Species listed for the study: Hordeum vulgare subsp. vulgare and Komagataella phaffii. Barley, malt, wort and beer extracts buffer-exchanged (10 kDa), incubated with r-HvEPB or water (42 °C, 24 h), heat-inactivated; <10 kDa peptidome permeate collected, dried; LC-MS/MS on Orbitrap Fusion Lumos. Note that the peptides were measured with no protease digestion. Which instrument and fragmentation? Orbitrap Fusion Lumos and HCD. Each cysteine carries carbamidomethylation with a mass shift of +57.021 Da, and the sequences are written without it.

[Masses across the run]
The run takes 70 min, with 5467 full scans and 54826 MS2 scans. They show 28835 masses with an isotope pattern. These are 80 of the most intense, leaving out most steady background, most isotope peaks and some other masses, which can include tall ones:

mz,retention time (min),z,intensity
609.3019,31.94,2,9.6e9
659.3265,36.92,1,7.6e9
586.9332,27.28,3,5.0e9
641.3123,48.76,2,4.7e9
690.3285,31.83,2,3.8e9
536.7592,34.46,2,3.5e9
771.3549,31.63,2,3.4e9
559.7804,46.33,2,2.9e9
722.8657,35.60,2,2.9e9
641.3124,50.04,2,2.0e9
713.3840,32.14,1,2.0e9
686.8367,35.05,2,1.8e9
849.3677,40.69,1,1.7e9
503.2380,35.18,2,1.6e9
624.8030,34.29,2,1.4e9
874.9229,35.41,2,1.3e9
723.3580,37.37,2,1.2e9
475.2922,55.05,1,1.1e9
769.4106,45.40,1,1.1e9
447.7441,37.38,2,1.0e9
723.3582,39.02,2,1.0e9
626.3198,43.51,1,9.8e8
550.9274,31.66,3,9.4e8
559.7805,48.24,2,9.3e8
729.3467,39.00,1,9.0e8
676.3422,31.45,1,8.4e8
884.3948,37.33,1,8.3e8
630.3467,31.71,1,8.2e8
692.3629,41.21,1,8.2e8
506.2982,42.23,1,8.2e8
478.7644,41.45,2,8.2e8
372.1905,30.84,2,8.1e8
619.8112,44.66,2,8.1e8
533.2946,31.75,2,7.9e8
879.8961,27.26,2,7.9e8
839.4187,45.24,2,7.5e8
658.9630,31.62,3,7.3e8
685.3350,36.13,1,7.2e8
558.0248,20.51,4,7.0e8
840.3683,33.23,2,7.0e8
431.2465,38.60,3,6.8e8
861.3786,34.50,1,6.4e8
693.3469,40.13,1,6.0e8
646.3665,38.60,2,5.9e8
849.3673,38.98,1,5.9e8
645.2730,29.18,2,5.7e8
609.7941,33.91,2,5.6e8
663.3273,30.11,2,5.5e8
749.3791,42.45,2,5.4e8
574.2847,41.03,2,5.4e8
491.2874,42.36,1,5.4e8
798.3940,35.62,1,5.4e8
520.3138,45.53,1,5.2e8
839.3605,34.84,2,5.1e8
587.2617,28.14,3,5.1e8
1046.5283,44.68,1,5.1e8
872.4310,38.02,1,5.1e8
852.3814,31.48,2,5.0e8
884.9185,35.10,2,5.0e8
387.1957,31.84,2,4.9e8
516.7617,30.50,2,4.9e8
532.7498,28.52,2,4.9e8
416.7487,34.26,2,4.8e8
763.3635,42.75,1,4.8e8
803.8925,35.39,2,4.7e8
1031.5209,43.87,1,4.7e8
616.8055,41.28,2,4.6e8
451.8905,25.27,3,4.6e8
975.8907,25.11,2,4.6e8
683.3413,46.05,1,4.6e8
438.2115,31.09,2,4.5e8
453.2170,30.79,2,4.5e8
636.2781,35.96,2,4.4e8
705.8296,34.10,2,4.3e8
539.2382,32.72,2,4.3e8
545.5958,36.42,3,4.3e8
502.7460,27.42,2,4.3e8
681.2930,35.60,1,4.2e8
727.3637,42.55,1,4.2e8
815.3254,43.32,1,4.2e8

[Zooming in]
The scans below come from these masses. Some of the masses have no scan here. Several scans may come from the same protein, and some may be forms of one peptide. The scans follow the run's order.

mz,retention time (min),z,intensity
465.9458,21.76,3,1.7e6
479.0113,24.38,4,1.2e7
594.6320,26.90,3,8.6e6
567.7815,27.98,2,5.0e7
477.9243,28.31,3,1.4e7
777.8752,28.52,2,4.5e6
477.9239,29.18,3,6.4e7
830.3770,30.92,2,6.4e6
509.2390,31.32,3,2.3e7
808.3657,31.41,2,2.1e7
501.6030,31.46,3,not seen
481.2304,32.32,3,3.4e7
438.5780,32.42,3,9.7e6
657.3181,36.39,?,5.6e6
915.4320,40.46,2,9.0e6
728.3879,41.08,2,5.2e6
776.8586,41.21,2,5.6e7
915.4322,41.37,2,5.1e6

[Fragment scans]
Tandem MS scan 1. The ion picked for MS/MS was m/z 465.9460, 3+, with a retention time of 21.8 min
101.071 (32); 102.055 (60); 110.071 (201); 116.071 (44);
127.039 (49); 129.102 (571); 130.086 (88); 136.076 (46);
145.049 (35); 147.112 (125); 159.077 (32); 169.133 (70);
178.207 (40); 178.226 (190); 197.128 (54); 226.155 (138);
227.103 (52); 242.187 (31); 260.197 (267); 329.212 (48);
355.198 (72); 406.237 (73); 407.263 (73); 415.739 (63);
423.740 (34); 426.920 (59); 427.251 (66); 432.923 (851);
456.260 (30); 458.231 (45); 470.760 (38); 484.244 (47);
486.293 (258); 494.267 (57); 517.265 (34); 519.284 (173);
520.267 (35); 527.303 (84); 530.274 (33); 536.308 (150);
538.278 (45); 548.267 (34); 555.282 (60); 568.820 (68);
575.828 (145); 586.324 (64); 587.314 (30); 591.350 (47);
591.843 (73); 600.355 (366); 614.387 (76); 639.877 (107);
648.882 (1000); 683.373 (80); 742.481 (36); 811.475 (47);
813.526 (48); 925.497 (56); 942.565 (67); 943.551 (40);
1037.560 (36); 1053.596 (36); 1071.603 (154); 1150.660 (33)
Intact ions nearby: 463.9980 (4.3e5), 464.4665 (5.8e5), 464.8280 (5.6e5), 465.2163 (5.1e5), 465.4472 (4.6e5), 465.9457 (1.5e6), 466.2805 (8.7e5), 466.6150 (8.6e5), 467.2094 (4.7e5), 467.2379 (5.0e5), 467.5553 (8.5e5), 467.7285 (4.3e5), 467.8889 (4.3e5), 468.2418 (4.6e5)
Match: VPKEEAKKPEIK (prob. 99%)
Protein: Predicted protein (LOC123449058, F2DYL9, Hordeum vulgare)
Marked peaks: 102.055: Imm-E, 129.102: y1-H2O, 130.086: y1-NH3, 147.112: y1, 169.133: a2, 197.128: b2, 226.155: int(PK), 227.103: int(PE), 242.187: y2-H2O, 260.197: y2, 355.198: int(PKE), 407.263: y7(2+), 432.923: y11(3+), 486.293: y4, 527.303: y9-H2O(2+), 536.308: y9(2+), 568.820: b10(2+), 591.350: y10-H2O(2+), 591.843: y10-NH3(2+), 600.355: y10(2+), 614.387: y5, 639.877: y11-H2O(2+), 648.882: y11(2+), 683.373: int(PKEEAK), 742.481: y6, 813.526: y7, 942.565: y8, 1053.596: y9-H2O, 1071.603: y9

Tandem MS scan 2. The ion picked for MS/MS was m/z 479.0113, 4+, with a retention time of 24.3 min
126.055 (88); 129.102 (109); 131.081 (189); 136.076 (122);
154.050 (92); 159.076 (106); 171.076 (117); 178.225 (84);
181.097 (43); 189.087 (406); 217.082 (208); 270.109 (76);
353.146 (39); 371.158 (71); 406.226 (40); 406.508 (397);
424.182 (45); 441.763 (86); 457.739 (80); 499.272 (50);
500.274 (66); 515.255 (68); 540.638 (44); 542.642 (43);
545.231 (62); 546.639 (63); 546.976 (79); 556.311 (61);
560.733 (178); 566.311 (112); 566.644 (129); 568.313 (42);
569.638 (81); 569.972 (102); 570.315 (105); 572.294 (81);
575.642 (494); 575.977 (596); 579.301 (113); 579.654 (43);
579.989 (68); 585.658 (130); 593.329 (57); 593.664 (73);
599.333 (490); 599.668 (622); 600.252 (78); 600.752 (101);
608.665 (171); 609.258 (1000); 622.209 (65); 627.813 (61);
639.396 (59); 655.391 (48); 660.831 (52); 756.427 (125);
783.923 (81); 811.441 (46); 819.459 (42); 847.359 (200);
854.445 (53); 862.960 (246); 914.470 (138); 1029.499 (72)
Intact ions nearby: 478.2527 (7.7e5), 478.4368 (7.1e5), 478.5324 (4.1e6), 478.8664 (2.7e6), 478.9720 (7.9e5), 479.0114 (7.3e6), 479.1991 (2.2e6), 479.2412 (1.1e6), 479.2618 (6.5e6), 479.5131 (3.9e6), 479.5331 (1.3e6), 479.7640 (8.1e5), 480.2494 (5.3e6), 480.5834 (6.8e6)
Match: SAEIRNKDDKTVRPGGVA (prob. 99%)
Protein: Predicted protein (LOC123446998, F2EC88, Hordeum vulgare)
Marked peaks: 131.081: a2, 159.076: b2, 270.109: b3-H2O, 457.739: b8(2+), 515.255: b9(2+), 542.642: y15(3+), 575.642: b16(3+), 575.977: b16(3+) 13C, 579.301: b10(2+), 585.658: y16(3+), 608.665: b17(3+), 655.391: y7, 854.445: b16-NH3(2+), 862.960: b16(2+), 914.470: b8, 1029.499: b9

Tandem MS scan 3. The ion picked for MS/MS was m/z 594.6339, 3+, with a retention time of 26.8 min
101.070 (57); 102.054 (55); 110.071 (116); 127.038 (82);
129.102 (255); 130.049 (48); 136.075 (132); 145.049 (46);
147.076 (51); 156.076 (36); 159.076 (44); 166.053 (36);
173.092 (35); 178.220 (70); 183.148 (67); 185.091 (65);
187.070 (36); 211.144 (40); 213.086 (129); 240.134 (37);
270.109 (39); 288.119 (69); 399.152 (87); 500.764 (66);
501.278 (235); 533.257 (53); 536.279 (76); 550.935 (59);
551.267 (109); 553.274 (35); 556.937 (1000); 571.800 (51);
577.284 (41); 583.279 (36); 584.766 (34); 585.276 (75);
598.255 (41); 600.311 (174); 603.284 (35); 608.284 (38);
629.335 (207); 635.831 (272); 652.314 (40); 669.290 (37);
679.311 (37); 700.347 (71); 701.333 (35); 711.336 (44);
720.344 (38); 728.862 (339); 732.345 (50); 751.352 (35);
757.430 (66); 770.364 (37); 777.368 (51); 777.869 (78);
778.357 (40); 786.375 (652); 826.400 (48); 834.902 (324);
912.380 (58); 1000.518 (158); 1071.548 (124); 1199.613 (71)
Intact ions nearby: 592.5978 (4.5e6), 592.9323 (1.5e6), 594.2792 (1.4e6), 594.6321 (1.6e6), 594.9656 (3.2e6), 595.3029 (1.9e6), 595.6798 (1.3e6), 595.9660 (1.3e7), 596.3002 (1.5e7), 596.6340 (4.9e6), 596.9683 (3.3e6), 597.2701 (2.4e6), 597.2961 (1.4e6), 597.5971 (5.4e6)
Match: IPDGEAGAAGGEKQGPTRA (prob. 99%)
Protein: SHSP domain-containing protein (A0A8I6WZC4, Hordeum vulgare)
Marked peaks: 101.070: Imm-Q, 102.054: Imm-E, 159.076: int(GE-CO), 183.148: a2, 185.091: int(PD-CO), 187.070: int(GE), 211.144: b2, 213.086: int(PD), 270.109: int(PDG), 399.152: int(PDGE), 500.764: y10(2+), 501.278: y5, 536.279: y11(2+), 556.937: y18(3+), 571.800: y12(2+), 577.284: b13(2+), 583.279: b6, 600.311: y13(2+), 629.335: y6, 635.831: y14(2+), 700.347: y15(2+), 711.336: b8, 720.344: y16-NH3(2+), 728.862: y16(2+), 757.430: y7, 777.368: y17-H2O(2+), 777.869: y17-NH3(2+), 786.375: y17(2+), 826.400: y18-NH3(2+), 834.902: y18(2+), 1000.518: y10, 1071.548: y11, 1199.613: y13

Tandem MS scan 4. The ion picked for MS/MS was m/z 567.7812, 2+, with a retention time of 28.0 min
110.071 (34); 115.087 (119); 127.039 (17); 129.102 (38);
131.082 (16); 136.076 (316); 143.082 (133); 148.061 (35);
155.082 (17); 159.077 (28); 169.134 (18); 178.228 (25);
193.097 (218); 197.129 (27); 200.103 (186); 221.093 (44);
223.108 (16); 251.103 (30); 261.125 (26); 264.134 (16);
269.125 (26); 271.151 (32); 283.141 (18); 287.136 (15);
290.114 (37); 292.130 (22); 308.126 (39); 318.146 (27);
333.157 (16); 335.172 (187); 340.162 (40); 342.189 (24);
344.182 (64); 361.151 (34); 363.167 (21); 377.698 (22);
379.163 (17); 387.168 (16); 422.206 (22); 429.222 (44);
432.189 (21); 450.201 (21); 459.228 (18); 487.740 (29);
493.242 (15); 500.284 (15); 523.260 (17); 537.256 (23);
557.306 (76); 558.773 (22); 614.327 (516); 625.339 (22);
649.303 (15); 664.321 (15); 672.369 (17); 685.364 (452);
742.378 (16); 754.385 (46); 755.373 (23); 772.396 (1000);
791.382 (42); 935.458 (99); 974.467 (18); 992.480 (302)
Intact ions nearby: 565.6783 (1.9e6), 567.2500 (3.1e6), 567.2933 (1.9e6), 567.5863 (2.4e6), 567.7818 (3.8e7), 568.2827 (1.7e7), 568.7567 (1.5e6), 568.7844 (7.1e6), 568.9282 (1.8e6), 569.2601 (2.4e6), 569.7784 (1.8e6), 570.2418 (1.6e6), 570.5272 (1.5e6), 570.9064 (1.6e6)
Match: AAGYSAGGRPVE (prob. 99%)
Protein: Predicted protein (LOC123446998, F2EC88, Hordeum vulgare)
Marked peaks: 115.087: a2, 131.082: int(SA-CO), 136.076: Imm-Y, 143.082: b2, 148.061: y1, 159.077: int(SA), 169.134: int(PV-CO), 193.097: int(GY-CO), 197.129: int(PV), 200.103: b3, 221.093: int(GY), 223.108: int(YS-CO), 251.103: int(YS), 271.151: int(GGR), 290.114: int(GYS-H2O), 292.130: int(AGY), 308.126: int(GYS), 335.172: a4, 342.189: int(AGGR), 344.182: y3, 363.167: b4, 377.698: y8-H2O(2+), 379.163: int(AGYS), 422.206: a5, 432.189: b5-H2O, 450.201: b5, 459.228: y9-H2O(2+), 487.740: y10-H2O(2+), 500.284: y4, 523.260: y11-H2O(2+), 557.306: y5, 558.773: prec-H2O(2+), 614.327: y6, 685.364: y7, 754.385: y8-H2O, 755.373: y8-NH3, 772.396: y8, 791.382: b9, 935.458: y9, 974.467: y10-H2O, 992.480: y10

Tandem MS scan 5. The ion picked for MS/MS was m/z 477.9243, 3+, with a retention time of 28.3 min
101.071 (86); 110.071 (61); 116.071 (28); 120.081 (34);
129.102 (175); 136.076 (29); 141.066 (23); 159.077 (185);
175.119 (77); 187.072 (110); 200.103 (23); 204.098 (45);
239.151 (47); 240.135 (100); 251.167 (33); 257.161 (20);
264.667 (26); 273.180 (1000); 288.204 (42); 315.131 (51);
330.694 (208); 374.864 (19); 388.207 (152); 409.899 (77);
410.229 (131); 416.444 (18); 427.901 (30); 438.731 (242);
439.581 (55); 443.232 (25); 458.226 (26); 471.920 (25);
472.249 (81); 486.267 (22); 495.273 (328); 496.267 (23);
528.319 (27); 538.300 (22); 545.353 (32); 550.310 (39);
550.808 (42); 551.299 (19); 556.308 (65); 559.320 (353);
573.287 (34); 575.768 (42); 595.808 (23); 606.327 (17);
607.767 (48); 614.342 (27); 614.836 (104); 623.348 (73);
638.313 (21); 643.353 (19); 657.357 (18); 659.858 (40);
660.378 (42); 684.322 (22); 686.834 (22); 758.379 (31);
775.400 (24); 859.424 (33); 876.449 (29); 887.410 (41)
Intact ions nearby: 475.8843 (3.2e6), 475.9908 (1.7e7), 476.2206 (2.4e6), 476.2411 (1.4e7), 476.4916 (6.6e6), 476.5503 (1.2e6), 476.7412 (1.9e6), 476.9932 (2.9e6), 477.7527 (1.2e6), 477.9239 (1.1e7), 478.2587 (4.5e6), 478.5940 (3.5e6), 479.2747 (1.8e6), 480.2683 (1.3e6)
Match: DAQKITDDTRIR (prob. 99%)
Protein: Phosphoglycerate kinase (LOC123406238, A0A8I6Y0T5, Hordeum vulgare)
Marked peaks: 101.071: Imm-Q, 159.077: a2, 175.119: y1, 187.072: b2, 200.103: int(AQ), 257.161: int(QK), 264.667: y4-NH3(2+), 273.180: y4(2+), 288.204: y2, 315.131: b3, 330.694: y5(2+), 388.207: y6(2+), 438.731: y7(2+), 439.581: y11(3+), 471.920: prec-H2O(3+), 472.249: prec-NH3(3+), 486.267: y8-H2O(2+), 495.273: y8(2+), 538.300: b5-H2O, 545.353: y4, 550.310: y9-H2O(2+), 550.808: y9-NH3(2+), 556.308: b5, 559.320: y9(2+), 614.342: y10-H2O(2+), 614.836: y10-NH3(2+), 623.348: y10(2+), 643.353: y5-NH3, 657.357: b6, 660.378: y5, 758.379: y6-NH3, 775.400: y6, 859.424: y7-NH3, 876.449: y7, 887.410: b8

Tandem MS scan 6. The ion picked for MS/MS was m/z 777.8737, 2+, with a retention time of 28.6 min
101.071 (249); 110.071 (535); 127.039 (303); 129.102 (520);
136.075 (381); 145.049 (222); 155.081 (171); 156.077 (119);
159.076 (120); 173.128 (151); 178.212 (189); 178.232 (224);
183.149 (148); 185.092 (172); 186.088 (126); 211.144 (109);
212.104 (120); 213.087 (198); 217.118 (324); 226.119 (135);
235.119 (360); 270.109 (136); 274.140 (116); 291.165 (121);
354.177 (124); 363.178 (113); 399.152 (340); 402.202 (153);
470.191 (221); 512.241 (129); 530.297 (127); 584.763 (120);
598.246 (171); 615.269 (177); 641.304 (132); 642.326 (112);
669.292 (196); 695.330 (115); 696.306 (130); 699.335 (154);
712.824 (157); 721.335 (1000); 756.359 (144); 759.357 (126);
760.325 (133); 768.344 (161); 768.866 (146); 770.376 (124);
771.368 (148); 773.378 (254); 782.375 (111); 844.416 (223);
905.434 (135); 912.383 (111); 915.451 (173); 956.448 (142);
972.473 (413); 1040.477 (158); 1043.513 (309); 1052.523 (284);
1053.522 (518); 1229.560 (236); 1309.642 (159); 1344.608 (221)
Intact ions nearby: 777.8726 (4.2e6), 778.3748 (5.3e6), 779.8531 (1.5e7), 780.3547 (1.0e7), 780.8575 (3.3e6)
Relative to scan 3, this peptide measures about 227.15 Da lighter. Recurring here: scan 3's b2. Moved by the same mass, divided by the ion's charge: that scan's y10 to 773.378 (y8 here), y11 to 844.416 (y9 here), y13 to 972.473 (y11 here), y18(2+) to 721.335 (y16(2+) here).
Match: IPDGEAGAAGGEKQGPT (prob. 99%)
Protein: SHSP domain-containing protein (A0A8I6WZC4, Hordeum vulgare)
Marked peaks: 101.071: Imm-Q, 183.149: a2, 186.088: int(AGG), 211.144: b2, 217.118: y2, 270.109: int(PDG), 274.140: y3, 399.152: int(PDGE), 402.202: y4, 470.191: int(PDGEA), 512.241: b5, 530.297: y5, 641.304: b14(2+), 699.335: y7-NH3, 712.824: y16-NH3(2+), 721.335: y16(2+), 756.359: y8-NH3, 768.866: prec-H2O(2+), 773.378: y8, 782.375: b9, 844.416: y9, 915.451: y10, 972.473: y11, 1043.513: y12, 1229.560: y14, 1344.608: y15

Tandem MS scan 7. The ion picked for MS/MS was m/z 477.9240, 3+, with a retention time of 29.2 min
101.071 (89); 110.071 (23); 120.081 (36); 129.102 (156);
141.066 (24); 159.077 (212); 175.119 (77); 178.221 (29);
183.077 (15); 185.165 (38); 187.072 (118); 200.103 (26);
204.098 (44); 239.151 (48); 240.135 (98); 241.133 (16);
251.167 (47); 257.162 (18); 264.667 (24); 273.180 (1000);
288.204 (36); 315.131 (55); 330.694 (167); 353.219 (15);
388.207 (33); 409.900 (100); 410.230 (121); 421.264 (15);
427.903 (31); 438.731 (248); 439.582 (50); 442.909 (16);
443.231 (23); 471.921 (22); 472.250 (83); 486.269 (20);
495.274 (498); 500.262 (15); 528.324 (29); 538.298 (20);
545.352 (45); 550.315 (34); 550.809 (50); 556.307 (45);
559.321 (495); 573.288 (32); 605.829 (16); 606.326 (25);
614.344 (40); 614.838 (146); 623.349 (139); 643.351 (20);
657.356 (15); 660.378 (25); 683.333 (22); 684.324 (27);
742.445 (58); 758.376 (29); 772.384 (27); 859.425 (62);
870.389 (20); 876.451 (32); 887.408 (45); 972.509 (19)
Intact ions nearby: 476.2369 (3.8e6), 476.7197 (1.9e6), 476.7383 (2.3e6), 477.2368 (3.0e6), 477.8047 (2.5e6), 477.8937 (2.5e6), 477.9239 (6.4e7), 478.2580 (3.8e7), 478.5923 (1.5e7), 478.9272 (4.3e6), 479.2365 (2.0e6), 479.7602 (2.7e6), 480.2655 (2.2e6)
The same precursor as scan 5. Shared peaks include scan 5's y5(2+), y6(2+), y7, y7(2+), y8(2+), y9(2+), y10(2+) and y11(3+).
Match: DAQKITDDTRIR (prob. 99%)
Protein: Phosphoglycerate kinase (LOC123406238, A0A8I6Y0T5, Hordeum vulgare)
Marked peaks: 101.071: Imm-Q, 159.077: a2, 175.119: y1, 187.072: b2, 200.103: int(AQ), 257.162: int(QK), 264.667: y4-NH3(2+), 273.180: y4(2+), 288.204: y2, 315.131: b3, 330.694: y5(2+), 388.207: y6(2+), 438.731: y7(2+), 439.582: y11(3+), 471.921: prec-H2O(3+), 472.250: prec-NH3(3+), 486.269: y8-H2O(2+), 495.274: y8(2+), 528.324: y4-NH3, 538.298: b5-H2O, 545.352: y4, 550.315: y9-H2O(2+), 550.809: y9-NH3(2+), 556.307: b5, 559.321: y9(2+), 614.344: y10-H2O(2+), 614.838: y10-NH3(2+), 623.349: y10(2+), 643.351: y5-NH3, 657.356: b6, 660.378: y5, 758.376: y6-NH3, 772.384: b7, 859.425: y7-NH3, 870.389: b8-NH3, 876.451: y7, 887.408: b8, 972.509: y8-NH3

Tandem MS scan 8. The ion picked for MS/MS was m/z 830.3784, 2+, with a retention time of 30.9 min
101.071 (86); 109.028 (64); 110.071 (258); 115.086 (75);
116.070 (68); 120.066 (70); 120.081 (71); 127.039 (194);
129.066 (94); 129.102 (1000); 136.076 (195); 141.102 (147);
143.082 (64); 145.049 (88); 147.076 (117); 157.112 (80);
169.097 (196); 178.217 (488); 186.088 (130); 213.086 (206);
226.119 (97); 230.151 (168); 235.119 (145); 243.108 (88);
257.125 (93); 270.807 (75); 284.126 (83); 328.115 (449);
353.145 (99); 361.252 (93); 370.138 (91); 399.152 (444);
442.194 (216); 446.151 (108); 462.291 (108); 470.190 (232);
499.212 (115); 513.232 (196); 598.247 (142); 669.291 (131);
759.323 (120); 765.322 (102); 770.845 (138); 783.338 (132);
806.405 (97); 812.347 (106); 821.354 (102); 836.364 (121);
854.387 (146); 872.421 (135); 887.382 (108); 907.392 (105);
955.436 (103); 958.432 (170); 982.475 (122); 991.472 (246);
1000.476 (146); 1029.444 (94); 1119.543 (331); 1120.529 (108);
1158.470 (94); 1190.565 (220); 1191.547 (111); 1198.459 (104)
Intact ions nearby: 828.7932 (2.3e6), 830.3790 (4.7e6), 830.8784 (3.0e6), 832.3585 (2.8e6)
Match: APDDAAGAGGAGGDDTKIT (prob. 99%)
Protein: Predicted protein (LOC123446998, F2EC88, Hordeum vulgare)
Marked peaks: 120.066: y1, 141.102: a2, 169.097: b2, 186.088: int(GAG), 243.108: int(GAGG), 257.125: int(AGAG), 284.126: b3, 328.115: int(PDD), 399.152: b4, 442.194: a5, 462.291: y4, 470.190: b5, 598.247: b7, 669.291: b8, 765.322: b10-H2O, 770.845: b18(2+), 783.338: b10, 836.364: b11-H2O, 991.472: y11, 1119.543: y13, 1190.565: y14, 1198.459: b15

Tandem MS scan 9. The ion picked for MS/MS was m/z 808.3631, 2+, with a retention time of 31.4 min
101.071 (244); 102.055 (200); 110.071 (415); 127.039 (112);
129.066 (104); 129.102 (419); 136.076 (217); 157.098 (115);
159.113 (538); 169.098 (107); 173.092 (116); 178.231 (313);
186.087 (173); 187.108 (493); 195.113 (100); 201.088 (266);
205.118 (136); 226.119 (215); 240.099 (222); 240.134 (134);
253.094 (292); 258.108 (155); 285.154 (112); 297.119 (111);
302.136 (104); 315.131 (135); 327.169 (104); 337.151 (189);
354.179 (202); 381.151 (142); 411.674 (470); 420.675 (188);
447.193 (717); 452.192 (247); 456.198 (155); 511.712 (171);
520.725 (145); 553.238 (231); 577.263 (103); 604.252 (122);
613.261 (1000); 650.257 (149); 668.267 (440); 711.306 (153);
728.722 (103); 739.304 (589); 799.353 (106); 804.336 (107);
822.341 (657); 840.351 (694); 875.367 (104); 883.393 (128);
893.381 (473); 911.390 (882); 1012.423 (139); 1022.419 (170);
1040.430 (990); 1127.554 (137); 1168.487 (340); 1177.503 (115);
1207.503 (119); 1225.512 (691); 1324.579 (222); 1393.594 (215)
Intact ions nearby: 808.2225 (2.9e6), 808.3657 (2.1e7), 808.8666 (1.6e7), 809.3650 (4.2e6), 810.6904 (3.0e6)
Match: HDQATDATAEQGVSVS (prob. 99%)
Protein: Predicted protein (LOC123446998, F2EC88, Hordeum vulgare)
Marked peaks: 101.071: Imm-Q, 102.055: Imm-E, 110.071: Imm-H, 129.102: int(GV-CO), 157.098: int(GV), 173.092: int(AT), 186.087: int(QG), 187.108: y2-H2O, 201.088: int(AE), 205.118: y2, 240.099: int(EQ-H2O), 253.094: b2, 258.108: int(EQ), 285.154: int(QGV), 302.136: int(TAE), 315.131: int(DQA), 381.151: b3, 411.674: b8-H2O(2+), 420.675: b8(2+), 447.193: b9-H2O(2+), 452.192: b4, 456.198: b9(2+), 511.712: b10-H2O(2+), 520.725: b10(2+), 553.238: b5, 604.252: b12-H2O(2+), 613.261: b12(2+), 650.257: b6-H2O, 668.267: b6, 711.306: a7, 739.304: b7, 799.353: prec-H2O(2+), 822.341: b8-H2O, 840.351: b8, 883.393: a9, 893.381: b9-H2O, 911.390: b9, 1022.419: b10-H2O, 1040.430: b10, 1168.487: b11, 1207.503: b12-H2O, 1225.512: b12, 1324.579: b13, 1393.594: b14-H2O

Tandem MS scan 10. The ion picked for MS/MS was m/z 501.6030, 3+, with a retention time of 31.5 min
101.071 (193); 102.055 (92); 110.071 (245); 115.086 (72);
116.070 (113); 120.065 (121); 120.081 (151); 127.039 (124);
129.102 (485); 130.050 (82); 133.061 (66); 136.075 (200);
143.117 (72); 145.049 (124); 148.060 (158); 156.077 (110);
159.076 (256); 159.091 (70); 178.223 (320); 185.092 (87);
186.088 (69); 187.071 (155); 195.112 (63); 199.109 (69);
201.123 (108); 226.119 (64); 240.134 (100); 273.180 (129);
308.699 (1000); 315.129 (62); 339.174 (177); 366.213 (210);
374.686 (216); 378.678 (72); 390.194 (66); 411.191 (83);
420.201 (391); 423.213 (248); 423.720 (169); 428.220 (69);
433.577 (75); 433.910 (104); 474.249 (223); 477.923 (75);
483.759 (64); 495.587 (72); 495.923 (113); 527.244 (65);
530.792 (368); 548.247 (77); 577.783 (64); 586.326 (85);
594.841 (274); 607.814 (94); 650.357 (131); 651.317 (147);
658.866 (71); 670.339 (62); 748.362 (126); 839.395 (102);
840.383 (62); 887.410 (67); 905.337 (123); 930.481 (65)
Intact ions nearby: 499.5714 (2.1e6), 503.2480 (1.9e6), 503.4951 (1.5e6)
Compared with scan 5, the neutral mass is about 71.04 Da heavier. The peaks in common include that scan's b2, b3 and b8. Shifted by that mass, divided by the ion's charge: that scan's y4(2+) to 308.699 (y5(2+) here), y5(2+) to 366.213 (y6(2+) here), y6(2+) to 423.720 (y7(2+) here), y7(2+) to 474.249 (y8(2+) here), y8(2+) to 530.792 (y9(2+) here).
Match: DAQKITDDTRIRA (prob. 99%)
Protein: Phosphoglycerate kinase (LOC123406238, A0A8I6Y0T5, Hordeum vulgare)
Marked peaks: 101.071: Imm-Q, 159.076: a2, 187.071: b2, 308.699: y5(2+), 315.129: b3, 366.213: y6(2+), 423.720: y7(2+), 474.249: y8(2+), 495.923: prec-NH3(3+), 530.792: y9(2+), 586.326: y10-NH3(2+), 594.841: y10(2+), 650.357: y11-NH3(2+), 658.866: y11(2+), 887.410: b8

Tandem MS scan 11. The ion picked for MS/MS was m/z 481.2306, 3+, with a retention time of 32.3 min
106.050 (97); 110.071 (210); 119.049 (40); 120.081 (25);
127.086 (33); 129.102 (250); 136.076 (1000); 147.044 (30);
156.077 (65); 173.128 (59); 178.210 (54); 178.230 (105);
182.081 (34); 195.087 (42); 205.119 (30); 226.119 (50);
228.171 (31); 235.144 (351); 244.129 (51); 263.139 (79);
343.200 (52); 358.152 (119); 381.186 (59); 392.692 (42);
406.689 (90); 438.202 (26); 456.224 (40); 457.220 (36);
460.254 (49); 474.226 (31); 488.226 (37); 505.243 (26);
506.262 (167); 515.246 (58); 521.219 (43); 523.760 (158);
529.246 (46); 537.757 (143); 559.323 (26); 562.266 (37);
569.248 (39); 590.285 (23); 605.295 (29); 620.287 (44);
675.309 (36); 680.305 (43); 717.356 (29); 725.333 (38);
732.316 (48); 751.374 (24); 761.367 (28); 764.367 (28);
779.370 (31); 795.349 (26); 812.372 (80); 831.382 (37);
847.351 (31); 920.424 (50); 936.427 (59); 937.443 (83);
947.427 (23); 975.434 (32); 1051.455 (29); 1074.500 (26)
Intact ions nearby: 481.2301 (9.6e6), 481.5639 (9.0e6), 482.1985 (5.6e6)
Match: YVKDPNYGHYVS (prob. 99%)
Protein: Bifunctional inhibitor/plant lipid transfer protein/seed storage helical domain-containing protein (LOC123447559, A0A8I7B7V1, Hordeum vulgare)
Marked peaks: 106.050: y1, 110.071: Imm-H, 136.076: Imm-Y, 195.087: int(GH), 205.119: y2, 228.171: int(VK), 235.144: a2, 244.129: int(KD), 263.139: b2, 343.200: int(VKD), 358.152: int(YGH), 457.220: int(GHYV), 505.243: y4, 506.262: b4, 521.219: int(YGHY), 529.246: b9-NH3(2+), 537.757: b9(2+), 562.266: y5, 569.248: int(PNYGH), 590.285: y10(2+), 717.356: b6, 725.333: y6, 732.316: int(PNYGHY), 920.424: b8-NH3, 936.427: y8, 937.443: b8, 1051.455: y9, 1074.500: b9

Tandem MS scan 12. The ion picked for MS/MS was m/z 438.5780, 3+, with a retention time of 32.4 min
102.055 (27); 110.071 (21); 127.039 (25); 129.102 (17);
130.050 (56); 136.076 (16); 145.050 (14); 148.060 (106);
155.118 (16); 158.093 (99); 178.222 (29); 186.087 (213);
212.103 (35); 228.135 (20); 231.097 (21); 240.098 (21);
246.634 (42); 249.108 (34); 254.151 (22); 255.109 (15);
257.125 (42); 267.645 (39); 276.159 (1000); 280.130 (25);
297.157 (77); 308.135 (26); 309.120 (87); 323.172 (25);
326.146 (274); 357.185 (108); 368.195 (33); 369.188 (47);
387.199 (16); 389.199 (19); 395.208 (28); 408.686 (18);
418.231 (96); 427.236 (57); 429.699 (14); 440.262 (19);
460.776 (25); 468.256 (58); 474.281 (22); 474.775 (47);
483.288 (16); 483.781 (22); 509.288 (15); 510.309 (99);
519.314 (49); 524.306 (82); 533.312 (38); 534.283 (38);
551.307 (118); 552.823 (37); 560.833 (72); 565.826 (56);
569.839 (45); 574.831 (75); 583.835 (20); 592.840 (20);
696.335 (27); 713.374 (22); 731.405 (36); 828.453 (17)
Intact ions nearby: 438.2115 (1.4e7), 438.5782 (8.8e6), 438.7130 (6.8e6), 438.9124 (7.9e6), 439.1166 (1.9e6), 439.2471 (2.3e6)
Match: ETRVPGGRIVTE (prob. 99%)
Protein: Predicted protein (LOC123446998, F2EC88, Hordeum vulgare)
Marked peaks: 102.055: a1, 130.050: y1-H2O, 148.060: y1, 212.103: int(PGG), 231.097: b2, 249.108: y2, 254.151: int(VPG), 369.188: b3-H2O, 387.199: b3, 418.231: b8-H2O(2+), 427.236: b8(2+), 468.256: b4-H2O, 474.775: b9-H2O(2+), 483.781: b9(2+), 524.306: b10-H2O(2+), 533.312: b10(2+), 574.831: b11-H2O(2+), 583.835: b11(2+), 592.840: y11(2+), 731.405: y7, 828.453: y8

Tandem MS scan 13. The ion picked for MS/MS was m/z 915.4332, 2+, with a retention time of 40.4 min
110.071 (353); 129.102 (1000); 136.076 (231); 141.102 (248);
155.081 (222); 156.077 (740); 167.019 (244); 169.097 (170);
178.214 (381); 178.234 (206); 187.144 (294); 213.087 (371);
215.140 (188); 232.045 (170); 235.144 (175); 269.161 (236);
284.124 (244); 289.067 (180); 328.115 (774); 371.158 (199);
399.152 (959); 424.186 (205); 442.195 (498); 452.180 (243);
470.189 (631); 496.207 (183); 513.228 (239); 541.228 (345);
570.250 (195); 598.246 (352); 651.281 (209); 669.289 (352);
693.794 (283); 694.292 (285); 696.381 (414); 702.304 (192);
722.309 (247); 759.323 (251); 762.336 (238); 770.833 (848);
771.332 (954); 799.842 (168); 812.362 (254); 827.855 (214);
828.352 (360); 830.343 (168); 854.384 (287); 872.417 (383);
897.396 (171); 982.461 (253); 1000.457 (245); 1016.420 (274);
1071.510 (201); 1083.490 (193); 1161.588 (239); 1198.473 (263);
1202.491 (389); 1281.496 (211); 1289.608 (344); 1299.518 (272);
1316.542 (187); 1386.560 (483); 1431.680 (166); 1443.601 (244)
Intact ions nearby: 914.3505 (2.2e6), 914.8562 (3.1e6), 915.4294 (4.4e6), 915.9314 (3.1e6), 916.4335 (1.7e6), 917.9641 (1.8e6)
Against scan 8, this peptide measures about 170.11 Da heavier. Recurring here: scan 8's b2, b3, b4, b5, b7, b8, b15 and b18(2+). Moved by the same mass: that scan's y11 to 1161.588 (y13 here).
Match: APDDAAGAGGAGGDDTKITIG (prob. 98%)
Protein: Predicted protein (LOC123446998, F2EC88, Hordeum vulgare)
Marked peaks: 141.102: a2, 169.097: b2, 284.124: b3, 328.115: int(PDD), 371.158: a4, 399.152: b4, 442.195: a5, 452.180: b5-H2O, 470.189: b5, 541.228: b6, 570.250: a7, 598.246: b7, 651.281: b8-H2O, 669.289: b8, 762.336: b18-NH3(2+), 770.833: b18(2+), 771.332: b18(2+) 13C, 812.362: b19-H2O(2+), 1161.588: y13, 1198.473: b15, 1281.496: b16-H2O, 1289.608: y15, 1299.518: b16, 1431.680: y17

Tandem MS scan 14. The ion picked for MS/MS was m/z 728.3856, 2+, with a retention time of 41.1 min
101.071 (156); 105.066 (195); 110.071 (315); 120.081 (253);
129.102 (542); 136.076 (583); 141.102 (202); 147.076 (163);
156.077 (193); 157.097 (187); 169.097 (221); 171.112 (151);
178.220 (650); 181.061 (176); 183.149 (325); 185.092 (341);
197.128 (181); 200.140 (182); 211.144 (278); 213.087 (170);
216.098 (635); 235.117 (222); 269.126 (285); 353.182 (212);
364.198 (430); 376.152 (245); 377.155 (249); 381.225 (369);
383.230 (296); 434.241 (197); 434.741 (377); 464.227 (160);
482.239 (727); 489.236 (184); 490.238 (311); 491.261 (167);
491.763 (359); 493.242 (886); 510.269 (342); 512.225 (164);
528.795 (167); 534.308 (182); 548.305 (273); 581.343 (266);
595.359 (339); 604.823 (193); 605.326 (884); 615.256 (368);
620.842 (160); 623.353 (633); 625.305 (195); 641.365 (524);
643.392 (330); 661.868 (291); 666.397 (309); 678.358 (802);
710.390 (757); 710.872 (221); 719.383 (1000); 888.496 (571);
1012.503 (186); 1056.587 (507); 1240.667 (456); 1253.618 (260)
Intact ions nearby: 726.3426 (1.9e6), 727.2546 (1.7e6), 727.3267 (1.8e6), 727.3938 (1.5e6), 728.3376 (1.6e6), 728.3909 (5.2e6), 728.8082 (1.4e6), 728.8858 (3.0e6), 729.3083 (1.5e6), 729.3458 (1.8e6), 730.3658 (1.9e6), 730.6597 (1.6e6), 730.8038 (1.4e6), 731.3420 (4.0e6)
Match: SQPSPAPLPVPHQT (prob. 90%)
Protein: Sec16 Sec23-binding domain-containing protein (LOC123424948, A0A8I6WRT4, Hordeum vulgare)
Marked peaks: 101.071: Imm-Q, 110.071: Imm-H, 216.098: b2, 353.182: int(PSPA), 464.227: y4-H2O, 482.239: y4, 528.795: y10(2+), 604.823: b12(2+), 620.842: y12(2+), 678.358: y6, 719.383: prec-H2O(2+), 888.496: y8, 1056.587: y10, 1240.667: y12

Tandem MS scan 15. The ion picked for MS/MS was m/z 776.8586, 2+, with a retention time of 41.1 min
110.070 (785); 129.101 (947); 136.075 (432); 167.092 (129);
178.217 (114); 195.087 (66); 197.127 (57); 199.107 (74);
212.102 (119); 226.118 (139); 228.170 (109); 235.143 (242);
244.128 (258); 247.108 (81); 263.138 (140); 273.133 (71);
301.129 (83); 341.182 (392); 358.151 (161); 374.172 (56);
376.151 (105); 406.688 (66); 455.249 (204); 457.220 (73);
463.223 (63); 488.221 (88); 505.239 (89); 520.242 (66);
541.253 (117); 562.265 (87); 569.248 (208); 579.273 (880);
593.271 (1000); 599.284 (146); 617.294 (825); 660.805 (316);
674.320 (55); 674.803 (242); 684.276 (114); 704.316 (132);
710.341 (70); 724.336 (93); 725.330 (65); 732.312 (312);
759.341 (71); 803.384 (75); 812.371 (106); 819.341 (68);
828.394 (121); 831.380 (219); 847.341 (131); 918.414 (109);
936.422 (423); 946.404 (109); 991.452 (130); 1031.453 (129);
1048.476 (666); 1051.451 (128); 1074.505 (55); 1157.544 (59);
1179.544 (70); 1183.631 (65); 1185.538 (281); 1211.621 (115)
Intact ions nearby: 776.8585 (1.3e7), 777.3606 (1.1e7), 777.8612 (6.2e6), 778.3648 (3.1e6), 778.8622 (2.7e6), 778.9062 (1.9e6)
Against scan 11, the neutral mass is about 111.03 Da heavier. Recurring here: that scan's y4, y5, y6, y8 and y9. Moved by the same mass: that scan's b2 to 374.172 (b3 here), b4 to 617.294 (b5 here), b6 to 828.394 (b7 here), b8 to 1048.476 (b9 here), b9 to 1185.538 (b10 here).
Match: (pyro)-QYVKDPNYGHYVS (prob. 99%)
Protein: Bifunctional inhibitor/plant lipid transfer protein/seed storage helical domain-containing protein (LOC123447559, A0A8I7B7V1, Hordeum vulgare)
Marked peaks: 110.070: Imm-H, 136.075: Imm-Y, 167.092: int(GH-CO), 195.087: int(GH), 212.102: int(PN), 228.170: int(VK), 235.143: int(YV-CO), 244.128: int(KD), 247.108: a2, 263.138: int(YV), 273.133: int(HY-CO), 301.129: int(HY), 341.182: int(KDP), 358.151: int(YGH), 374.172: b3, 457.220: int(GHYV), 505.239: y4, 562.265: y5, 569.248: int(PNYGH), 593.271: b10(2+), 599.284: b5-H2O, 617.294: b5, 674.803: b11(2+), 724.336: b12(2+), 725.330: y6, 732.312: int(PNYGHY), 828.394: b7, 918.414: y8-H2O, 936.422: y8, 991.452: b8, 1031.453: b9-NH3, 1048.476: b9, 1051.451: y9, 1157.544: a10, 1179.544: y10, 1185.538: b10

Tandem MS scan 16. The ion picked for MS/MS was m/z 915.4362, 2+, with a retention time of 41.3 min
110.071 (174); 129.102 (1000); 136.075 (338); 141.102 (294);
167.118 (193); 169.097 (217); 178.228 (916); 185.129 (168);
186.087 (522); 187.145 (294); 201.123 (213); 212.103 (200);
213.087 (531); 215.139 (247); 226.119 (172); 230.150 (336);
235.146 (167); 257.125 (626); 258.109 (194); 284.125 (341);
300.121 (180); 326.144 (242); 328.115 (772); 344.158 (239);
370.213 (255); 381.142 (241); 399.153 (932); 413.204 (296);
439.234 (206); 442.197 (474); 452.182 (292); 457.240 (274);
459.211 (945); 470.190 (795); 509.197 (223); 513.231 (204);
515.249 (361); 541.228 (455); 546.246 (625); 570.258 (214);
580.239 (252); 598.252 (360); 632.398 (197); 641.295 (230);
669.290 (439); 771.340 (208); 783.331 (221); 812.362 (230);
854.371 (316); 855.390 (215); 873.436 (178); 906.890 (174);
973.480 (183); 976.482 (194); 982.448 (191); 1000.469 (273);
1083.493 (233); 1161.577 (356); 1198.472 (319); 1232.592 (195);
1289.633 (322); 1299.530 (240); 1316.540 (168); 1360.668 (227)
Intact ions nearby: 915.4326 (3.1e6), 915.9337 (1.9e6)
Same precursor as scan 13. The peaks in common include that scan's b5, b6, b7, b8, b15, b16, y13 and y15.
Match: APDDAAGAGGAGGDDTKITIG (prob. 90%)
Protein: Predicted protein (LOC123446998, F2EC88, Hordeum vulgare)
Marked peaks: 141.102: a2, 169.097: b2, 186.087: int(GAG), 257.125: int(AGAG), 258.109: int(DAA), 284.125: b3, 328.115: int(PDD), 381.142: b4-H2O, 399.153: b4, 442.197: a5, 452.182: b5-H2O, 470.190: b5, 513.231: a6, 541.228: b6, 570.258: a7, 580.239: b7-H2O, 598.252: b7, 632.398: y6, 641.295: a8, 669.290: b8, 783.331: b10, 812.362: b19-H2O(2+), 854.371: b11, 976.482: y10, 1161.577: y13, 1198.472: b15, 1232.592: y14, 1289.633: y15, 1299.530: b16, 1360.668: y16

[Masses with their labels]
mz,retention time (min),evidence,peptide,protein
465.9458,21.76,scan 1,VPKEEAKKPEIK,Predicted protein (F2DYL9)
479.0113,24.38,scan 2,SAEIRNKDDKTVRPGGVA,Predicted protein (F2EC88)
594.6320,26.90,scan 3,IPDGEAGAAGGEKQGPTRA,SHSP domain-containing protein (A0A8I6WZC4)
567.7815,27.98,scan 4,AAGYSAGGRPVE,Predicted protein (F2EC88)
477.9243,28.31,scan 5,DAQKITDDTRIR,Phosphoglycerate kinase (A0A8I6Y0T5)
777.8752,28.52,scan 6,IPDGEAGAAGGEKQGPT,SHSP domain-containing protein (A0A8I6WZC4)
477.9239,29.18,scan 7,DAQKITDDTRIR,Phosphoglycerate kinase (A0A8I6Y0T5)
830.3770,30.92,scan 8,APDDAAGAGGAGGDDTKIT,Predicted protein (F2EC88)
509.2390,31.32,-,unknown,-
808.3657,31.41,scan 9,HDQATDATAEQGVSVS,Predicted protein (F2EC88)
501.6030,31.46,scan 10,DAQKITDDTRIRA,Phosphoglycerate kinase (A0A8I6Y0T5)
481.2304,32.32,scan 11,YVKDPNYGHYVS,Bifunctional inhibitor/plant lipid transfer protein/seed storage helical domain-containing protein (A0A8I7B7V1)
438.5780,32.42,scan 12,ETRVPGGRIVTE,Predicted protein (F2EC88)
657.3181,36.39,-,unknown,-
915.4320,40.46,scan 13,APDDAAGAGGAGGDDTKITIG,Predicted protein (F2EC88)
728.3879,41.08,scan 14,SQPSPAPLPVPHQT,Sec16 Sec23-binding domain-containing protein (A0A8I6WRT4)
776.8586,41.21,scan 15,(pyro)-QYVKDPNYGHYVS,Bifunctional inhibitor/plant lipid transfer protein/seed storage helical domain-containing protein (A0A8I7B7V1)
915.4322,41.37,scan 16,APDDAAGAGGAGGDDTKITIG,Predicted protein (F2EC88)

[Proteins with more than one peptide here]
- Scans 2, 4, 8, 9, 12, 13 and 16: 6 peptides of Predicted protein (LOC123446998, F2EC88, Hordeum vulgare). These scans cover residues 123-150, 162-182, 187-198 and 273-290 of its 304 residues.
- Scans 3 and 6: 2 peptides of SHSP domain-containing protein (A0A8I6WZC4, Hordeum vulgare). These scans cover residues 22-40 of its 159 residues.
- Scans 5, 7 and 10: 2 peptides of Phosphoglycerate kinase (LOC123406238, A0A8I6Y0T5, Hordeum vulgare). These scans cover residues 32-44 of its 401 residues.
- Scans 11 and 15: 2 peptides of Bifunctional inhibitor/plant lipid transfer protein/seed storage helical domain-containing protein (LOC123447559, A0A8I7B7V1, Hordeum vulgare). These scans cover residues 70-82 of its 100 residues.